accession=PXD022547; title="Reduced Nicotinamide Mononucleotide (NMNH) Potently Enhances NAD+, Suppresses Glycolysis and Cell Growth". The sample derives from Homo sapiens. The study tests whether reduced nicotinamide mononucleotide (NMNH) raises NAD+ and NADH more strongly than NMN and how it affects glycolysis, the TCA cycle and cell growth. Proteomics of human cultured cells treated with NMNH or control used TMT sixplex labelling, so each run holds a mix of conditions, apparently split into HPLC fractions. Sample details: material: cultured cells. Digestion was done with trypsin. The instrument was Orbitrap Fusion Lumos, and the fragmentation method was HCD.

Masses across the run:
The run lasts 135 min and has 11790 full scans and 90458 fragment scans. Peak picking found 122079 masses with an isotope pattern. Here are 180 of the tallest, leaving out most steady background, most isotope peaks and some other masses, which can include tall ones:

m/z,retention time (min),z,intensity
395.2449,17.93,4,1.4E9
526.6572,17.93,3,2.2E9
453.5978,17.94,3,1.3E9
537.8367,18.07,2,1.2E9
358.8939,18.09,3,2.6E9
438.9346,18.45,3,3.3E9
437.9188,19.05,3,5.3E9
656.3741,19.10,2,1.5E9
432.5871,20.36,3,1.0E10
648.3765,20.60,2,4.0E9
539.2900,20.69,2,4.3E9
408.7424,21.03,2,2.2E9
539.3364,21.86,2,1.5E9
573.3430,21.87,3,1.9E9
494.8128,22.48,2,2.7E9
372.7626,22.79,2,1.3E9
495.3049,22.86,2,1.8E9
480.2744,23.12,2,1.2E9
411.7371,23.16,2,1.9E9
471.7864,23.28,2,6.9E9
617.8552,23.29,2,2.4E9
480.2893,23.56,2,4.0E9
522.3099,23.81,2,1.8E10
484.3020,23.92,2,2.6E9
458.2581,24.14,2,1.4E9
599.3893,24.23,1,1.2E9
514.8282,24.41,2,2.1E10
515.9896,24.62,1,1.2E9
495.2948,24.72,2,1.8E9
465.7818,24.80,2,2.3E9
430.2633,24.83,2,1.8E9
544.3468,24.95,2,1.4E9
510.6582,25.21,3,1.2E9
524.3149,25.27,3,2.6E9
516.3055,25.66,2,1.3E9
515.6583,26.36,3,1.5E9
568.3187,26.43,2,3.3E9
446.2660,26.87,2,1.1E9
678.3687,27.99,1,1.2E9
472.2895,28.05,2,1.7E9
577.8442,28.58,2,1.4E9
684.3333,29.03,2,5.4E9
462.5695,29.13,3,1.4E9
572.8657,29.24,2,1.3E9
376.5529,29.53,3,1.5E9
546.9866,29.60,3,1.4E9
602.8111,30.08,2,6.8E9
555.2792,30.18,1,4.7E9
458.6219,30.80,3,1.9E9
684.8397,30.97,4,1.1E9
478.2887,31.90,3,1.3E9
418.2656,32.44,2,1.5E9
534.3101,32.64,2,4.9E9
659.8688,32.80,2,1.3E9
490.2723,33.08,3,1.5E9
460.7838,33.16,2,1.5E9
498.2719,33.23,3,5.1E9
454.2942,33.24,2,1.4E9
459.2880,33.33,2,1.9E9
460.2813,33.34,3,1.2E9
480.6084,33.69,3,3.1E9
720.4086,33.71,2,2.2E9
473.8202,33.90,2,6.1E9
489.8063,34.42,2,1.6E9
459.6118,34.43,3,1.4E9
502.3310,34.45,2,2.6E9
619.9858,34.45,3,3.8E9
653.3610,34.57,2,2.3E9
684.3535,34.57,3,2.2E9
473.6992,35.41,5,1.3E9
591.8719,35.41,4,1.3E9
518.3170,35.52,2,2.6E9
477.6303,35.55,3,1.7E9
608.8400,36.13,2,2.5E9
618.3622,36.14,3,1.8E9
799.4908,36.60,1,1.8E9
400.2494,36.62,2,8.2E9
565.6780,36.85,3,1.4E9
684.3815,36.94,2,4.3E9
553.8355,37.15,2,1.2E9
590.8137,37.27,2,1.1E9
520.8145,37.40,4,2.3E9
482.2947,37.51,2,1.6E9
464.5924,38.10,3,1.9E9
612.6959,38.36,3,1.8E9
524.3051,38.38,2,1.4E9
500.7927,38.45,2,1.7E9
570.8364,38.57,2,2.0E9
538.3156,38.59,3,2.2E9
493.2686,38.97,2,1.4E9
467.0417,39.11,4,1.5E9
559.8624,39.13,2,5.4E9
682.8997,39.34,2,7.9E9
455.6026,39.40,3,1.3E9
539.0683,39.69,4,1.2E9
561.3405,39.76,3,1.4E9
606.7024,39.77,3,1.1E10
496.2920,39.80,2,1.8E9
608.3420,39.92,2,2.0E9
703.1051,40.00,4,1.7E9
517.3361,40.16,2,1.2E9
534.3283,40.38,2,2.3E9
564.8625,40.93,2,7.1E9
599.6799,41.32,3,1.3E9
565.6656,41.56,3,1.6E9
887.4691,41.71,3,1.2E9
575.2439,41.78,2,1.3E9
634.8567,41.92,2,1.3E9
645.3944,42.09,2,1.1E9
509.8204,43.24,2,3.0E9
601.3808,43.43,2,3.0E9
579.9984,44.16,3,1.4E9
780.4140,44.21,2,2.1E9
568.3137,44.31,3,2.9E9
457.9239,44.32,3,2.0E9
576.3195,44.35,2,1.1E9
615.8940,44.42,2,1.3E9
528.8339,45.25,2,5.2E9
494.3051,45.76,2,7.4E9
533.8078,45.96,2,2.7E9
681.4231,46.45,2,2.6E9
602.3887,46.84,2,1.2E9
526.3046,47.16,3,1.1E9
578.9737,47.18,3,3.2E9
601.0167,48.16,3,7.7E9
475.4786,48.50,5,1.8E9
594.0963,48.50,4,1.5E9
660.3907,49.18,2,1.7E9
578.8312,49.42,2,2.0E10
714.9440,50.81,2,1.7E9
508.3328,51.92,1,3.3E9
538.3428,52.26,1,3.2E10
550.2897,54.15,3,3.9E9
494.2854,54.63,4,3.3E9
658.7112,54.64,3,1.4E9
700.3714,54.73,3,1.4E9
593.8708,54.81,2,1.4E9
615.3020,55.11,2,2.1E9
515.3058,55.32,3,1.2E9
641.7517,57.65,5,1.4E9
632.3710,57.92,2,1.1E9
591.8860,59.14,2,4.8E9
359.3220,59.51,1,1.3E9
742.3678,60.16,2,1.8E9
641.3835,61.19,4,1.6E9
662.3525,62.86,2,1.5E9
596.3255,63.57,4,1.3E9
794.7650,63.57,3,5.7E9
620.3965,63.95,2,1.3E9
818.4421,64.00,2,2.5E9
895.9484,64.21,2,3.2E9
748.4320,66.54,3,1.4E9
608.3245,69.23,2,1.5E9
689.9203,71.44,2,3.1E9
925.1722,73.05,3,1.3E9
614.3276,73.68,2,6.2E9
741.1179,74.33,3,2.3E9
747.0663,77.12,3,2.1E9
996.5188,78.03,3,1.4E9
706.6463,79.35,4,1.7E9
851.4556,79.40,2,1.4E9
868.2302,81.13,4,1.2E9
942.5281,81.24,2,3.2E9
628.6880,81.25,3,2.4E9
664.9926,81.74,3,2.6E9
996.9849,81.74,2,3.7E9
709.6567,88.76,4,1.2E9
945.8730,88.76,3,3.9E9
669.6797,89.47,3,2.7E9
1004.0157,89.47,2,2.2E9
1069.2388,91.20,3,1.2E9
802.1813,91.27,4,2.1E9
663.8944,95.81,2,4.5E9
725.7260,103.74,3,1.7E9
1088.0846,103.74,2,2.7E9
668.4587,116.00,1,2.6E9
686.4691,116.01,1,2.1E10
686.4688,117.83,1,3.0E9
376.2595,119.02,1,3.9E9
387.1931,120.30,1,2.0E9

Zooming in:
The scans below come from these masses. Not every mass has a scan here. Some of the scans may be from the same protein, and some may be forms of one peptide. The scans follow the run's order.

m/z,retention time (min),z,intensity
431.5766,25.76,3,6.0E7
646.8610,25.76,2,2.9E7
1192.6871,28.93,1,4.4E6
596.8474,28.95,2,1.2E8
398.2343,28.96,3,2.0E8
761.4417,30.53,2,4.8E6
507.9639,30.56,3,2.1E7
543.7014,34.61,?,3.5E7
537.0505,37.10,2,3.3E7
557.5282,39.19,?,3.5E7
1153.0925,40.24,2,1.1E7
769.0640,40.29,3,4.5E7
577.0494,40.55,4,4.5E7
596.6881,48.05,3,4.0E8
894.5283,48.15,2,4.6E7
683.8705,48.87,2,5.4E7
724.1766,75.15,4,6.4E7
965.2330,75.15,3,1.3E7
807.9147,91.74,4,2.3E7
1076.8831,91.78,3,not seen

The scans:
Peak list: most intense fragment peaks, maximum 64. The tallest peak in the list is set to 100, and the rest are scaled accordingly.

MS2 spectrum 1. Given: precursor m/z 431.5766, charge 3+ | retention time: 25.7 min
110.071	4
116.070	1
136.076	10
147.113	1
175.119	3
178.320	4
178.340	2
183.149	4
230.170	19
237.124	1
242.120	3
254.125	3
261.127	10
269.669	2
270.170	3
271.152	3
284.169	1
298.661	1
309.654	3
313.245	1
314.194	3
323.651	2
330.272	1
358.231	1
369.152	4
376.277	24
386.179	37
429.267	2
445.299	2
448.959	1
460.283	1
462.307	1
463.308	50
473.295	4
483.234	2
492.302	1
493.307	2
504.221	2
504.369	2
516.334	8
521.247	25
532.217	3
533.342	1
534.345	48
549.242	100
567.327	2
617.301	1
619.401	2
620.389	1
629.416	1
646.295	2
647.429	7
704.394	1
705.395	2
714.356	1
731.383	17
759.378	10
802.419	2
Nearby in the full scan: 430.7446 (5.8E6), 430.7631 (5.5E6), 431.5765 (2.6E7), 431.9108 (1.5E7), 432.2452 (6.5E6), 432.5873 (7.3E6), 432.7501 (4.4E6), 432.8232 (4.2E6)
Interpreted peaks: 376.277 (y1 +K[TMT6plex]), 463.308 (y2 +S), 534.345 (y3 +A), 647.429 (y4 +L), 271.152 (b2 +NR), 386.179 (b3 +D), 549.242 (b4 +Y), 646.295 (b5 +P), 323.651 (b5++), 759.378 (b6 +L), 445.299 (y2-H2O), 516.334 (y3-H2O), 629.416 (y4-H2O), 254.125 (b2-NH3), 369.152 (b3-NH3), 532.217 (b4-NH3), 521.247 (a4), 731.383 (a6), 136.076 (immonium Y), 230.170 (tag ion)
Interpretation: NRDYPLASK[TMT6plex]
Assignment confidence: near certain, 99%
Other possibilities: none
Protein: Inosine-5'-monophosphate dehydrogenase 2 (IMPDH2, P12268) (or a close relative)

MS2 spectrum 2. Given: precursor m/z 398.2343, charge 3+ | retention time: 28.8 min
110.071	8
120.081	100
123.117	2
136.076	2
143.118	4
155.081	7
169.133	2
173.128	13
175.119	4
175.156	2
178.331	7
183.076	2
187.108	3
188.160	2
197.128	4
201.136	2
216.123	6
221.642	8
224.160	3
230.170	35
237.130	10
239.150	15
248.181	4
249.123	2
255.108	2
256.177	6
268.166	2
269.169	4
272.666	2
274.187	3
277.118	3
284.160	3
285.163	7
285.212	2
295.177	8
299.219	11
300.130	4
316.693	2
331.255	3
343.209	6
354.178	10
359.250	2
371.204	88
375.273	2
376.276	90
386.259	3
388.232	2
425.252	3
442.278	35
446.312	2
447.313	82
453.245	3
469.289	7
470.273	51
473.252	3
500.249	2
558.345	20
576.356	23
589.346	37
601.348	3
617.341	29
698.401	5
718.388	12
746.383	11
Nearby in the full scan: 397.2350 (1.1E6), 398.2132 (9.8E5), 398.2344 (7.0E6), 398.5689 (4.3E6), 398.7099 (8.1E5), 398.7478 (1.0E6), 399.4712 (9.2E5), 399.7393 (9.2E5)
Interpreted peaks: 376.276 (y1 +K[TMT6plex]), 447.313 (y2 +A), 224.160 (y2++), 576.356 (y3 +E), 256.177 (b2 +VR), 371.204 (b3 +D), 470.273 (b4 +V), 617.341 (b5 +F), 746.383 (b6 +E), 359.250 (y1-NH3), 558.345 (y3-H2O), 239.150 (b2-NH3), 120.081 (b2-NH3++), 354.178 (b3-NH3), 453.245 (b4-NH3), 343.209 (a3), 442.278 (a4), 589.346 (a5), 718.388 (a6), 249.123 (int FE-CO), 277.118 (int FE), 230.170 (tag ion)
Interpretation: VRDVFEAK[TMT6plex]
Assignment confidence: near certain, 99%
Other possibilities: none
Protein: Inosine-5'-monophosphate dehydrogenase 2 (IMPDH2, P12268)

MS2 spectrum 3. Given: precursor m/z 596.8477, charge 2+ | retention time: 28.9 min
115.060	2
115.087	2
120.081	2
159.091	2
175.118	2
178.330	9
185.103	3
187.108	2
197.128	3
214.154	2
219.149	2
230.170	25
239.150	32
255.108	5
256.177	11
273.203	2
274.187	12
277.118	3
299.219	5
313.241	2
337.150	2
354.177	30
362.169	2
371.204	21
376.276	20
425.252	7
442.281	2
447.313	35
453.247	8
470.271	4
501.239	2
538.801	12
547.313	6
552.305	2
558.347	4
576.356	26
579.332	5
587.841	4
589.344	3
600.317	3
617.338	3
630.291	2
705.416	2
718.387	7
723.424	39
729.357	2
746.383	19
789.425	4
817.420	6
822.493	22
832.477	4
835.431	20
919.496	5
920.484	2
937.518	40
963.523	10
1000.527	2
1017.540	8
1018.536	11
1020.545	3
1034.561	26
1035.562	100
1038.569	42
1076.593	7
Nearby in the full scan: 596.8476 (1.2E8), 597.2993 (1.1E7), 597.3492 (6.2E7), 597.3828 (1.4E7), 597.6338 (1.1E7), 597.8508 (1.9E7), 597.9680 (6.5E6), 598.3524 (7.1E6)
The same neutral mass as scan 2, in a different charge state and at about the same time. The peaks in common include that scan's b2, b3, b4, b5, b6, y1, y2 and y3.
Interpreted peaks: 376.276 (y1 +K[TMT6plex]), 447.313 (y2 +A), 576.356 (y3 +E), 723.424 (y4 +F), 822.493 (y5 +V), 937.518 (y6 +D), 547.313 (y7++ +R), 256.177 (b2 +VR), 371.204 (b3 +D), 470.271 (b4 +V), 617.338 (b5 +F), 746.383 (b6 +E), 817.420 (b7 +A), 558.347 (y3-H2O), 705.416 (y4-H2O), 1076.593 (y7-NH3), 538.801 (y7-NH3++), 239.150 (b2-NH3), 354.177 (b3-NH3), 453.247 (b4-NH3), 600.317 (b5-NH3), 729.357 (b6-NH3), 589.344 (a5), 718.387 (a6), 789.425 (a7), 587.841 (parent-H2O++), 277.118 (int FE), 362.169 (int DVF), 120.081 (immonium F), 230.170 (tag ion)
Interpretation: VRDVFEAK[TMT6plex]
Assignment confidence: near certain, 99%
Other possibilities: none
Protein: Inosine-5'-monophosphate dehydrogenase 2 (IMPDH2, P12268)

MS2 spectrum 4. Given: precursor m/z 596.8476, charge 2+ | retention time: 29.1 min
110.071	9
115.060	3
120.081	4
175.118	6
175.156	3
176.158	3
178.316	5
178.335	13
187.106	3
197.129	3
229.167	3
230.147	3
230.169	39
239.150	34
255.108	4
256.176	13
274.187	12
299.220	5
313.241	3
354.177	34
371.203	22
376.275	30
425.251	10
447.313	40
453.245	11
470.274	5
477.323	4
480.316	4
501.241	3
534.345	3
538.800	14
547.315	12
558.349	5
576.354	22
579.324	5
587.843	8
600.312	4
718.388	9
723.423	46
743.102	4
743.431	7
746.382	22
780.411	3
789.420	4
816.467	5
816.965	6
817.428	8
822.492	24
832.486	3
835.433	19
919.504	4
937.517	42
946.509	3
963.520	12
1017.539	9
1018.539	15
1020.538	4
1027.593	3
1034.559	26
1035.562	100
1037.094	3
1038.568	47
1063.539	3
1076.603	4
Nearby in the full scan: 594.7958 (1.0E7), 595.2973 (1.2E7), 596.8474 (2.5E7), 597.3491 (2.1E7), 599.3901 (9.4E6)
The same precursor as scan 3 and at about the same time. Shared peaks include that scan's b6, y1, y2, y3, y4, y5, y6 and y7++.
Interpreted peaks: 376.275 (y1 +K[TMT6plex]), 447.313 (y2 +A), 576.354 (y3 +E), 723.423 (y4 +F), 822.492 (y5 +V), 937.517 (y6 +D), 547.315 (y7++ +R), 256.176 (b2 +VR), 371.203 (b3 +D), 470.274 (b4 +V), 746.382 (b6 +FE), 558.349 (y3-H2O), 919.504 (y6-H2O), 538.800 (y7-NH3++), 239.150 (b2-NH3), 354.177 (b3-NH3), 453.245 (b4-NH3), 600.312 (b5-NH3), 718.388 (a6), 587.843 (parent-H2O++), 120.081 (immonium F), 230.169 (tag ion)
Interpretation: VRDVFEAK[TMT6plex]
Assignment confidence: near certain, 99%
Other possibilities: none
Protein: Inosine-5'-monophosphate dehydrogenase 2 (IMPDH2, P12268)

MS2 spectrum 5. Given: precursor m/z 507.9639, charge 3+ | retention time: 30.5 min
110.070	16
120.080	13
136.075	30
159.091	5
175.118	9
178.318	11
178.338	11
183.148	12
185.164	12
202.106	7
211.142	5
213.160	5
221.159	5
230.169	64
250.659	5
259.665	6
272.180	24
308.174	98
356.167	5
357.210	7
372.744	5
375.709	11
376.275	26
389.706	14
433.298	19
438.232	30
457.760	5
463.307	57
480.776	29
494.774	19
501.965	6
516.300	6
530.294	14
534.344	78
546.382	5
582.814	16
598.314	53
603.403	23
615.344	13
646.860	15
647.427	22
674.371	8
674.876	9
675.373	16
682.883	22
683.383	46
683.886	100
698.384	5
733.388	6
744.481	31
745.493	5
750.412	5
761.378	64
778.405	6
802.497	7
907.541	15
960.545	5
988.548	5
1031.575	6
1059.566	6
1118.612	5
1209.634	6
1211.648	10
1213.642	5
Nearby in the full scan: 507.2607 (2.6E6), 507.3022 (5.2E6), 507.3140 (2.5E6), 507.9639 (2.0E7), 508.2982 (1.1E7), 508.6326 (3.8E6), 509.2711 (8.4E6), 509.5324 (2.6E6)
Compared with scan 1, this peptide measures about 229.16 Da heavier. Recurring here: scan 1's y1, y2, y3 and y4. Moved by the same mass, divided by the ion's charge: scan 1's b3 to 615.344, b4 to 778.405, b5++ to 438.232, b6 to 988.548.
Interpreted peaks: 376.275 (y1 +K[TMT6plex]), 463.307 (y2 +S), 534.344 (y3 +A), 647.427 (y4 +L), 744.481 (y5 +P), 372.744 (y5++), 907.541 (y6 +Y), 250.659 (b2++ +[TMT6plex]-NR), 615.344 (b3 +D), 308.174 (b3++), 778.405 (b4 +Y), 389.706 (b4++), 438.232 (b5++ +P), 988.548 (b6 +L), 494.774 (b6++), 530.294 (b7++ +A), 598.314 (b3-NH3), 761.378 (b4-NH3), 750.412 (a4), 960.545 (a6), 501.965 (parent-H2O+++), 183.148 (int PL-CO), 211.142 (int PL), 136.075 (immonium Y), 230.169 (tag ion)
Interpretation: [TMT6plex]-NRDYPLASK[TMT6plex]
Assignment confidence: near certain, 99%
Other possibilities: none
Protein: Inosine-5'-monophosphate dehydrogenase 2 (IMPDH2, P12268) (or a close relative)

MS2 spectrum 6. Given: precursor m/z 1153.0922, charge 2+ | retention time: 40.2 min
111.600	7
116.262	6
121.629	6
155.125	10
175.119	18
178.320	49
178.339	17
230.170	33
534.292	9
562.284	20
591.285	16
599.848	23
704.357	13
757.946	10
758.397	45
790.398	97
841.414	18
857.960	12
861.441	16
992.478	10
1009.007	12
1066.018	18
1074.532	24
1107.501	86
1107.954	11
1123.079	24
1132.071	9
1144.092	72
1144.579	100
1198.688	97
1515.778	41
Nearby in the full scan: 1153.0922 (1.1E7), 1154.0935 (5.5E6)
Interpreted peaks: 175.119 (y1 +R), 591.285 (y5), 704.357 (y6 +L), 841.414 (y7 +H), 1198.688 (y8 +K[TMT6plex]), 599.848 (y8++), 1515.778 (y11 +AMD), 758.397 (y11++), 562.284 (b4), 790.398 (b6 +LD), 861.441 (b7 +A), 992.478 (b8 +M), 1107.501 (b9 +D), 857.960 (b12++ +K[TMT6plex]HL), 1009.007 (b15++ +SSQ), 1066.018 (b16++ +N), 534.292 (a4), 1144.092 (parent-H2O++), 1144.579 (parent-NH3++), 230.170 (tag ion)
Interpretation: [TMT6plex]-GMGSLDAMDK[TMT6plex]HLSSQNR
Assignment confidence: near certain, 99%
Other possibilities: none
Protein: Inosine-5'-monophosphate dehydrogenase 2 (IMPDH2, P12268)

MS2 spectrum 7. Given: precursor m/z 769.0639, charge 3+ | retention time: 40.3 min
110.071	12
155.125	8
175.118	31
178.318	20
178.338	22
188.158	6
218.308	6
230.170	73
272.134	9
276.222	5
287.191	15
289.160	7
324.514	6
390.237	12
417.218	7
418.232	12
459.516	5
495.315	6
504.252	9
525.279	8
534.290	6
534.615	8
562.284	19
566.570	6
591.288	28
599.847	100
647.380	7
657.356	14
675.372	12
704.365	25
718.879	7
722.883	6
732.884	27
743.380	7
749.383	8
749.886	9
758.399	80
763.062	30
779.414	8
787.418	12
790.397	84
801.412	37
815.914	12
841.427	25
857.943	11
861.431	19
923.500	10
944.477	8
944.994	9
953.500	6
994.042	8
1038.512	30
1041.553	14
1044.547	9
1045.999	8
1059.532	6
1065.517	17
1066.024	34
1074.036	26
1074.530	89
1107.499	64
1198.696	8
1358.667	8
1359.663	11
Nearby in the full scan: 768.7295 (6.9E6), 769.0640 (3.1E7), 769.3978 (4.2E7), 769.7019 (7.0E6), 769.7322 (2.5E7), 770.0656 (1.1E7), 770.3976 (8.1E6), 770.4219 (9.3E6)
The same neutral mass as scan 6, at another charge and at about the same time. Recurring here: that scan's b16++, y1, y5, y6, y7, y8, y8++ and y11++.
Interpreted peaks: 175.118 (y1 +R), 289.160 (y2 +N), 417.218 (y3 +Q), 504.252 (y4 +S), 591.288 (y5 +S), 704.365 (y6 +L), 841.427 (y7 +H), 1198.696 (y8 +K[TMT6plex]), 599.847 (y8++), 657.356 (y9++ +D), 722.883 (y10++ +M), 758.399 (y11++ +A), 815.914 (y12++ +D), 944.477 (y15++ +GSL), 287.191 (b1 +[TMT6plex]-G), 418.232 (b2 +M), 562.284 (b4 +GS), 675.372 (b5 +L), 790.397 (b6 +D), 861.431 (b7 +A), 1107.499 (b9 +MD), 732.884 (b10++ +K[TMT6plex]), 801.412 (b11++ +H), 857.943 (b12++ +L), 944.994 (b14++ +SS), 1066.024 (b16++ +QN), 272.134 (y2-NH3), 749.383 (y11-H2O++), 749.886 (y11-NH3++), 390.237 (a2), 534.290 (a4), 763.062 (parent-H2O+++), 110.071 (immonium H), 230.170 (tag ion)
Interpretation: [TMT6plex]-GMGSLDAMDK[TMT6plex]HLSSQNR
Assignment confidence: near certain, 99%
Other possibilities: none
Protein: Inosine-5'-monophosphate dehydrogenase 2 (IMPDH2, P12268)

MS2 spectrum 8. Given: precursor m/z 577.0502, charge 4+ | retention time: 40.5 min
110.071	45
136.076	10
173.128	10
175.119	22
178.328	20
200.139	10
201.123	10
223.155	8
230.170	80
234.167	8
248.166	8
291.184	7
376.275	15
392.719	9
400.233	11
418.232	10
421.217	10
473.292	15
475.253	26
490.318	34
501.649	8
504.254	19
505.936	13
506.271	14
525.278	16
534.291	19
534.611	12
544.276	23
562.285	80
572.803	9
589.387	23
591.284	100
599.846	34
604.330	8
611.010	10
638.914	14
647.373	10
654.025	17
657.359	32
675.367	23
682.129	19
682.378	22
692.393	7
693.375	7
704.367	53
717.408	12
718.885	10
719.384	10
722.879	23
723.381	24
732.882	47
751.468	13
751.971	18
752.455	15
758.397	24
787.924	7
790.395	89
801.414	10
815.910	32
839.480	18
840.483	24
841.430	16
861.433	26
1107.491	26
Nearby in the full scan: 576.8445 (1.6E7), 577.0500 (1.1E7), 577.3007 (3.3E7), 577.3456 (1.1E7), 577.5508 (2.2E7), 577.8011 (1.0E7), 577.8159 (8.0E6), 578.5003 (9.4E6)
Same neutral mass as scan 7, at another charge and at about the same time. Shared peaks include that scan's y5, y6, y7, y8++, y9++, y10++, y11++ and y12++.
Interpreted peaks: 175.119 (y1 +R), 504.254 (y4 +SQN), 591.284 (y5 +S), 704.367 (y6 +L), 841.430 (y7 +H), 421.217 (y7++), 599.846 (y8++ +K[TMT6plex]), 400.233 (y8+++), 657.359 (y9++ +D), 722.879 (y10++ +M), 758.397 (y11++ +A), 505.936 (y11+++), 815.910 (y12++ +D), 544.276 (y12+++), 418.232 (b2 +[TMT6plex]-GM), 475.253 (b3 +G), 562.285 (b4 +S), 675.367 (b5 +L), 790.395 (b6 +D), 861.433 (b7 +A), 1107.491 (b9 +MD), 732.882 (b10++ +K[TMT6plex]), 801.414 (b11++ +H), 534.611 (b11+++), 534.291 (a4), 647.373 (a5), 173.128 (int SL-CO), 201.123 (int SL), 473.292 (int DK[TMT6plex]), 604.330 (int MDK[TMT6plex]), 110.071 (immonium H), 230.170 (tag ion), 506.271 (y11+++ isotope), 723.381 (y10++ isotope)
Interpretation: [TMT6plex]-GMGSLDAMDK[TMT6plex]HLSSQNR
Assignment confidence: near certain, 99%
Other possibilities: none
Protein: Inosine-5'-monophosphate dehydrogenase 2 (IMPDH2, P12268)

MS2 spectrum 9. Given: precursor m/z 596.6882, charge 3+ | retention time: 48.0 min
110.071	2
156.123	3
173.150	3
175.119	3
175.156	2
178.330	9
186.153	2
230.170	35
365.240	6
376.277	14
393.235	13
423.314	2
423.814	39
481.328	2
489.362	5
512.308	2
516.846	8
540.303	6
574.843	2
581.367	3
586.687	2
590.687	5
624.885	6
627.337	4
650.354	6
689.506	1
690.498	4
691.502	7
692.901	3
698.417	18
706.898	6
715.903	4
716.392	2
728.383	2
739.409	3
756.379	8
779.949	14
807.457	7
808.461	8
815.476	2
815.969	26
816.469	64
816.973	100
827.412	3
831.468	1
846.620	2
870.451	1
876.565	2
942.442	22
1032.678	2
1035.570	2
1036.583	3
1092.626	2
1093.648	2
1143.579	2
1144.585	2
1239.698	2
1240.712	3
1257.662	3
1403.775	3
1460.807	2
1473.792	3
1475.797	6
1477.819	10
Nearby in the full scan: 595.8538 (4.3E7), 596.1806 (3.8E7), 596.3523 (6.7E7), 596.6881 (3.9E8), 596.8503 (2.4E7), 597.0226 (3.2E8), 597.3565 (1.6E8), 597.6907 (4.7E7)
Interpreted peaks: 376.277 (y1 +K[TMT6plex]), 489.362 (y2 +I), 846.620 (y3 +K[TMT6plex]), 423.814 (y3++), 481.328 (y4++ +D), 1032.678 (y5 +A), 516.846 (y5++), 581.367 (y6++ +E), 624.885 (y7++ +S), 698.417 (y8++ +F), 393.235 (b1 +[TMT6plex]-Y), 540.303 (b2 +F), 627.337 (b3 +S), 756.379 (b4 +E), 827.412 (b5 +A), 942.442 (b6 +D), 650.354 (b7++ +K[TMT6plex]), 706.898 (b8++ +I), 365.240 (a1), 512.308 (a2), 728.383 (a4), 590.687 (parent-H2O+++), 230.170 (tag ion)
Interpretation: [TMT6plex]-YFSEADK[TMT6plex]IK[TMT6plex]
Assignment confidence: near certain, 99%
Other possibilities: none
Protein: Inosine-5'-monophosphate dehydrogenase 2 (IMPDH2, P12268)

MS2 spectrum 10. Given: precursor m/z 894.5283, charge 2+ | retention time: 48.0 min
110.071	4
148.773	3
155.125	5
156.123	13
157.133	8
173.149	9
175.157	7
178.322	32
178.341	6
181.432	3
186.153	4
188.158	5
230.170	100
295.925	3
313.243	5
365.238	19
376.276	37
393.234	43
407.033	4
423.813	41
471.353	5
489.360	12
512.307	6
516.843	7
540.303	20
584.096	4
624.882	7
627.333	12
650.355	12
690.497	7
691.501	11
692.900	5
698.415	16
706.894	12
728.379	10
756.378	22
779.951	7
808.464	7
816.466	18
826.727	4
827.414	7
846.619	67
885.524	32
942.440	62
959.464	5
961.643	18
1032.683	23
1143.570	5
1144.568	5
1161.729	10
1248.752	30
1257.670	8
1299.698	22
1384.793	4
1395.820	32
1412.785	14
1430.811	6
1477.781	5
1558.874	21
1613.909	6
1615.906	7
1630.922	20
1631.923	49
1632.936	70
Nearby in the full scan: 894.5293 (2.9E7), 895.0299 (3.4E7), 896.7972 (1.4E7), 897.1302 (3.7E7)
Same neutral mass as scan 9, at another charge and at about the same time. Recurring here: scan 9's b8++, y1, y2, y3, y5, y5++, y7++ and y8++.
Interpreted peaks: 376.276 (y1 +K[TMT6plex]), 489.360 (y2 +I), 846.619 (y3 +K[TMT6plex]), 961.643 (y4 +D), 1032.683 (y5 +A), 516.843 (y5++), 1161.729 (y6 +E), 1248.752 (y7 +S), 624.882 (y7++), 1395.820 (y8 +F), 698.415 (y8++), 393.234 (b1 +[TMT6plex]-Y), 540.303 (b2 +F), 627.333 (b3 +S), 756.378 (b4 +E), 827.414 (b5 +A), 942.440 (b6 +D), 1299.698 (b7 +K[TMT6plex]), 650.355 (b7++), 1412.785 (b8 +I), 706.894 (b8++), 471.353 (y2-H2O), 365.238 (a1), 512.307 (a2), 728.379 (a4), 1384.793 (a8), 885.524 (parent-H2O++), 230.170 (tag ion)
Interpretation: [TMT6plex]-YFSEADK[TMT6plex]IK[TMT6plex]
Assignment confidence: near certain, 99%
Other possibilities: none
Protein: Inosine-5'-monophosphate dehydrogenase 2 (IMPDH2, P12268)

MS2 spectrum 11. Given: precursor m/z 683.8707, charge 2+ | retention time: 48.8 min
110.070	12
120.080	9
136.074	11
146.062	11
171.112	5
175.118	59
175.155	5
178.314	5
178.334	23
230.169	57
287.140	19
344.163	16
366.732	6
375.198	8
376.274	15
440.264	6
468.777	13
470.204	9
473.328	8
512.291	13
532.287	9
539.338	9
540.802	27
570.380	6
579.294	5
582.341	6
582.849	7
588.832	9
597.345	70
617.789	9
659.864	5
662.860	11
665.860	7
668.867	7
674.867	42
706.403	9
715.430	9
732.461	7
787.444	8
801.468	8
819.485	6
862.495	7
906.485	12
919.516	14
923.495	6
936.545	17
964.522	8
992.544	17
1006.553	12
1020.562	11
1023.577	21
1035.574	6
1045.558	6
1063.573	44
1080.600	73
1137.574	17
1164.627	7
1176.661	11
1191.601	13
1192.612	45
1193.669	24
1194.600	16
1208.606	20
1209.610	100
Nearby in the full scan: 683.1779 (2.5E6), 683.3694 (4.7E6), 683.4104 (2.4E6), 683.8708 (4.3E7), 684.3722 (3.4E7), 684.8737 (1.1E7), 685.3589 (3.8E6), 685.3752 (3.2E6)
Interpreted peaks: 175.118 (y1 +R), 375.198 (y3 +AE), 732.461 (y4 +K[TMT6plex]), 440.264 (y5++ +F), 936.545 (y6 +G), 468.777 (y6++), 1023.577 (y7 +S), 512.291 (y7++), 1080.600 (y8 +G), 540.802 (y8++), 1193.669 (y9 +L), 597.345 (y9++), 287.140 (b2 +[Acetyl]-ML), 344.163 (b3 +G), 992.544 (b7), 1063.573 (b8 +A), 532.287 (b8++), 1192.612 (b9 +E), 715.430 (y4-NH3), 862.495 (y5-NH3), 919.516 (y6-NH3), 1006.553 (y7-NH3), 1176.661 (y9-NH3), 588.832 (y9-NH3++), 470.204 (b5-H2O), 1045.558 (b8-H2O), 146.062 (a1), 1164.627 (a9), 674.867 (parent-H2O++), 171.112 (int LG), 120.080 (immonium F), 230.169 (tag ion)
Interpretation: [Acetyl]-MLGSGFK[TMT6plex]AER
Assignment confidence: near certain, 99%
Other possibilities: none
Protein: IST1 homolog (IST1, P53990)

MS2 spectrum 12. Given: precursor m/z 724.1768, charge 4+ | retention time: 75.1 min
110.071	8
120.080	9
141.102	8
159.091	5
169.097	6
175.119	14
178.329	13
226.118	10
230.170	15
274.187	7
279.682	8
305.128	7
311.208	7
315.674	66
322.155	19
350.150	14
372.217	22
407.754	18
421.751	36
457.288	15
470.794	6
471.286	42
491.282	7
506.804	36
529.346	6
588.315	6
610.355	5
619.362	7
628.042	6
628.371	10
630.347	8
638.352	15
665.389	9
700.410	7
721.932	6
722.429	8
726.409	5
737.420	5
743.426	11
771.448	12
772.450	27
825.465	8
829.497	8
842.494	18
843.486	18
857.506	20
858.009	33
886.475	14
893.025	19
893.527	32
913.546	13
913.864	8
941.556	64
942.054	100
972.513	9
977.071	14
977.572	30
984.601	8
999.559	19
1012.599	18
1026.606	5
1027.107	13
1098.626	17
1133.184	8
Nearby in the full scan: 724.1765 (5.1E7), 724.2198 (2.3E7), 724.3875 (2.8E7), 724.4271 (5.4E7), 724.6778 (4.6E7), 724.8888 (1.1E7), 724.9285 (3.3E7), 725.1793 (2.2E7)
Interpreted peaks: 175.119 (y1 +R), 529.346 (y4 +ILQ), 972.513 (y8), 665.389 (y9++ +K[TMT6plex]), 721.932 (y10++ +L), 772.450 (y11++ +T), 857.506 (y13++ +GI), 893.025 (y14++ +A), 628.042 (y15+++ +P), 977.071 (y16++ +A), 1026.606 (y17++ +V), 630.347 (b3 +[TMT6plex]-RED), 315.674 (b3++), 743.426 (b4 +L), 372.217 (b4++), 842.494 (b5 +V), 421.751 (b5++), 941.556 (b6 +V), 471.286 (b6++), 1012.599 (b7 +A), 506.804 (b7++), 619.362 (b10++ +PAG), 825.465 (b5-NH3), 610.355 (b10-H2O++), 984.601 (a7), 141.102 (int AP-CO), 169.097 (int AP), 226.118 (int PAG), 230.170 (tag ion), 628.371 (y15+++ isotope), 722.429 (y10++ isotope), 858.009 (y13++ isotope), 893.527 (y14++ isotope), 977.572 (y16++ isotope)
Interpretation: [TMT6plex]-REDLVVAPAGITLK[TMT6plex]EANEILQR
Assignment confidence: near certain, 99%
Other possibilities: none
Protein: Inosine-5'-monophosphate dehydrogenase 2 (IMPDH2, P12268)

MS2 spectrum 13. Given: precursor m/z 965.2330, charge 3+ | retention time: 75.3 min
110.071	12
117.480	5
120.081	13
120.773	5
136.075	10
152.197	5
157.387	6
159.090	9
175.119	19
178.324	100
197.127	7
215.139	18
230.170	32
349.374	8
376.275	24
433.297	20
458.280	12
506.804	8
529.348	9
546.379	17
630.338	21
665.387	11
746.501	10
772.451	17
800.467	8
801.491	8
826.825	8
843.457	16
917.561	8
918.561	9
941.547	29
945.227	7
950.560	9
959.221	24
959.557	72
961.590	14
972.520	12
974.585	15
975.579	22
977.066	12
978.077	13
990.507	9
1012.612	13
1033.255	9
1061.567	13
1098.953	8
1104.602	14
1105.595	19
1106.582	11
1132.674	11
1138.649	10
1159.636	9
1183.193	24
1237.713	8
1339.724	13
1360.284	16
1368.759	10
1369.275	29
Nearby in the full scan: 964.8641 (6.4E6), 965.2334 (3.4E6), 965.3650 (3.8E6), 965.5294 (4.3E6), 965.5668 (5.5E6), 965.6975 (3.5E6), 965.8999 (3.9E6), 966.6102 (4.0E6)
The same neutral mass as scan 12, at another charge and at about the same time. Shared peaks include scan 12's b7, b7++, y1, y4, y8, y9++, y11++ and y16++.
Interpreted peaks: 175.119 (y1 +R), 529.348 (y4 +ILQ), 843.457 (y7 +ANE), 972.520 (y8 +E), 665.387 (y9++ +K[TMT6plex]), 772.451 (y11++ +TL), 977.066 (y16++), 1132.674 (y19++ +LVV), 630.338 (b3 +[TMT6plex]-RED), 941.547 (b6 +LVV), 1012.612 (b7 +A), 506.804 (b7++), 1237.713 (b10 +PAG), 961.590 (b14++), 1183.193 (b18++), 1360.284 (b21++ +ILQ), 959.221 (parent-H2O+++), 959.557 (parent-NH3+++), 230.170 (tag ion)
Interpretation: [TMT6plex]-REDLVVAPAGITLK[TMT6plex]EANEILQR
Assignment confidence: very likely, 90%
Other possibilities: none
Protein: Inosine-5'-monophosphate dehydrogenase 2 (IMPDH2, P12268)

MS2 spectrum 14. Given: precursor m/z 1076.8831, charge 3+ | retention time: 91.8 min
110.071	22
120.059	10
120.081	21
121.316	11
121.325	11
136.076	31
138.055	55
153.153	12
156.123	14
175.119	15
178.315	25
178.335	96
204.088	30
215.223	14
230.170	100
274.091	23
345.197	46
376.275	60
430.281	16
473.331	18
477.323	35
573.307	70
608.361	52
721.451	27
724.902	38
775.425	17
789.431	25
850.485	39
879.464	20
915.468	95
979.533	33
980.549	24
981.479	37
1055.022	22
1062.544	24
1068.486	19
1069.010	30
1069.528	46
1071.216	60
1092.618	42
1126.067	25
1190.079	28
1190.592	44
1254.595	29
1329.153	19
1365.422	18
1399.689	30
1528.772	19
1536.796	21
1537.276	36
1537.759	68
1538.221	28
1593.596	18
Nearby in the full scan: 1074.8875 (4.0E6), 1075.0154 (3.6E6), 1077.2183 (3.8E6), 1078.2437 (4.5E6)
Interpreted peaks: 376.275 (y1 +K[TMT6plex]), 477.323 (y2 +T), 608.361 (y3 +M), 721.451 (y4 +I), 850.485 (y5 +E), 979.533 (y6 +E), 1092.618 (y7 +L), 345.197 (b1 +[TMT6plex]-D), 573.307 (b3 +ID), 724.902 (b8++), 789.431 (b9++ +E), 915.468 (b11++ +HD), 1069.010 (b13++ +C[Carbamidomethyl]F), 1190.079 (b15++ +LE), 1254.595 (b16++ +E), 430.281 (a2), 1071.216 (parent-NH3+++), 110.071 (immonium H), 120.081 (immonium F), 230.170 (tag ion), 1190.592 (b15++ isotope)
Interpretation: [TMT6plex]-DIDFLK[TMT6plex]EEEHDC[Carbamidomethyl]FLEEIMTK[TMT6plex]
Assignment confidence: near certain, 99%
Other possibilities: none
Protein: Inosine-5'-monophosphate dehydrogenase 2 (IMPDH2, P12268)

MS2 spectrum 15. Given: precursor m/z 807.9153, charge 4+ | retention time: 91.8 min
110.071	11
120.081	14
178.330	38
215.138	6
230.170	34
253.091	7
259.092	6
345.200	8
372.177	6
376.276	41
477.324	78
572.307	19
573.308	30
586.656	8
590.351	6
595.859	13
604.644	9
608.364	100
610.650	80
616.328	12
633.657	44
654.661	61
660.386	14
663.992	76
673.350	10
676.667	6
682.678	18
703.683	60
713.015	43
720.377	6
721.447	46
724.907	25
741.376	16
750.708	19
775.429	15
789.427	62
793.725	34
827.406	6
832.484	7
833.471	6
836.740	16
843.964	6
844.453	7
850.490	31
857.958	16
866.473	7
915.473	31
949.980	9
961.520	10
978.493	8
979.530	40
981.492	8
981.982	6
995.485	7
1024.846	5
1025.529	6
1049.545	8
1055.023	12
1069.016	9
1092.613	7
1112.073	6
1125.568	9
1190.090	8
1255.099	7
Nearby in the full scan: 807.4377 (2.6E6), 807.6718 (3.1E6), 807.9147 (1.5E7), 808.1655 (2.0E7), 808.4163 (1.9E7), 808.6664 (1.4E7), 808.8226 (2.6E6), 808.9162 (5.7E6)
Same neutral mass as scan 14, in a different charge state and at about the same time. Recurring here: scan 14's b15++, y1, y2, y3, y4, y5, y6 and y7.
Interpreted peaks: 376.276 (y1 +K[TMT6plex]), 477.324 (y2 +T), 608.364 (y3 +M), 721.447 (y4 +I), 850.490 (y5 +E), 979.530 (y6 +E), 1092.613 (y7 +L), 345.200 (b1 +[TMT6plex]-D), 573.308 (b3 +ID), 720.377 (b4 +F), 595.859 (b6++ +LK[TMT6plex]), 660.386 (b7++ +E), 724.907 (b8++ +E), 789.427 (b9++ +E), 857.958 (b10++ +H), 572.307 (b10+++), 915.473 (b11++ +D), 610.650 (b11+++), 995.485 (b12++ +C[Carbamidomethyl]), 663.992 (b12+++), 1069.016 (b13++ +F), 713.015 (b13+++), 1125.568 (b14++ +L), 750.708 (b14+++), 1190.090 (b15++ +E), 793.725 (b15+++), 836.740 (b16+++ +E), 590.351 (y3-H2O), 832.484 (y5-H2O), 961.520 (y6-H2O), 253.091 (int HD), 259.092 (int EE), 372.177 (int LEE), 110.071 (immonium H), 120.081 (immonium F), 230.170 (tag ion)
Interpretation: [TMT6plex]-DIDFLK[TMT6plex]EEEHDC[Carbamidomethyl]FLEEIMTK[TMT6plex]
Assignment confidence: near certain, 99%
Other possibilities: none
Protein: Inosine-5'-monophosphate dehydrogenase 2 (IMPDH2, P12268)

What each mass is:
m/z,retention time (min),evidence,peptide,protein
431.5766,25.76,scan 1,NRDYPLASK[TMT6plex],IMPDH2 (or a close relative)
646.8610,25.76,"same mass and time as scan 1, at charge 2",NRDYPLASK[TMT6plex],IMPDH2 (or a close relative)
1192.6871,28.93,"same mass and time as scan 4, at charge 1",VRDVFEAK[TMT6plex],IMPDH2
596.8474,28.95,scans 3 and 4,VRDVFEAK[TMT6plex],IMPDH2
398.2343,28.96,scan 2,VRDVFEAK[TMT6plex],IMPDH2
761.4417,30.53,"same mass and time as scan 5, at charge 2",[TMT6plex]-NRDYPLASK[TMT6plex],IMPDH2 (or a close relative)
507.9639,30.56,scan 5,[TMT6plex]-NRDYPLASK[TMT6plex],IMPDH2 (or a close relative)
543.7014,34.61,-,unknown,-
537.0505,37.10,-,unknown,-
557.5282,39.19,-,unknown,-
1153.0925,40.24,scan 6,[TMT6plex]-GMGSLDAMDK[TMT6plex]HLSSQNR,IMPDH2
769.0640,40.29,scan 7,[TMT6plex]-GMGSLDAMDK[TMT6plex]HLSSQNR,IMPDH2
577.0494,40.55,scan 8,[TMT6plex]-GMGSLDAMDK[TMT6plex]HLSSQNR,IMPDH2
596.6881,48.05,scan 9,[TMT6plex]-YFSEADK[TMT6plex]IK[TMT6plex],IMPDH2
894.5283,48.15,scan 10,[TMT6plex]-YFSEADK[TMT6plex]IK[TMT6plex],IMPDH2
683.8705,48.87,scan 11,[Acetyl]-MLGSGFK[TMT6plex]AER,IST1
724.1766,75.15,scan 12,[TMT6plex]-REDLVVAPAGITLK[TMT6plex]EANEILQR,IMPDH2
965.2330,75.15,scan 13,[TMT6plex]-REDLVVAPAGITLK[TMT6plex]EANEILQR,IMPDH2
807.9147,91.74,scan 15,[TMT6plex]-DIDFLK[TMT6plex]EEEHDC[Carbamidomethyl]FLEEIMTK[TMT6plex],IMPDH2
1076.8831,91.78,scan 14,[TMT6plex]-DIDFLK[TMT6plex]EEEHDC[Carbamidomethyl]FLEEIMTK[TMT6plex],IMPDH2

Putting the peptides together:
- Scans 1, 2, 3, 4, 5, 6, 7, 8, 9, 10, 12, 13, 14 and 15: 6 peptides of Inosine-5'-monophosphate dehydrogenase 2 (IMPDH2, P12268). These scans cover residues 127-134, 162-203, 230-238 and 413-438 of its 514 residues. 1 of the peptides could also come from a close relative.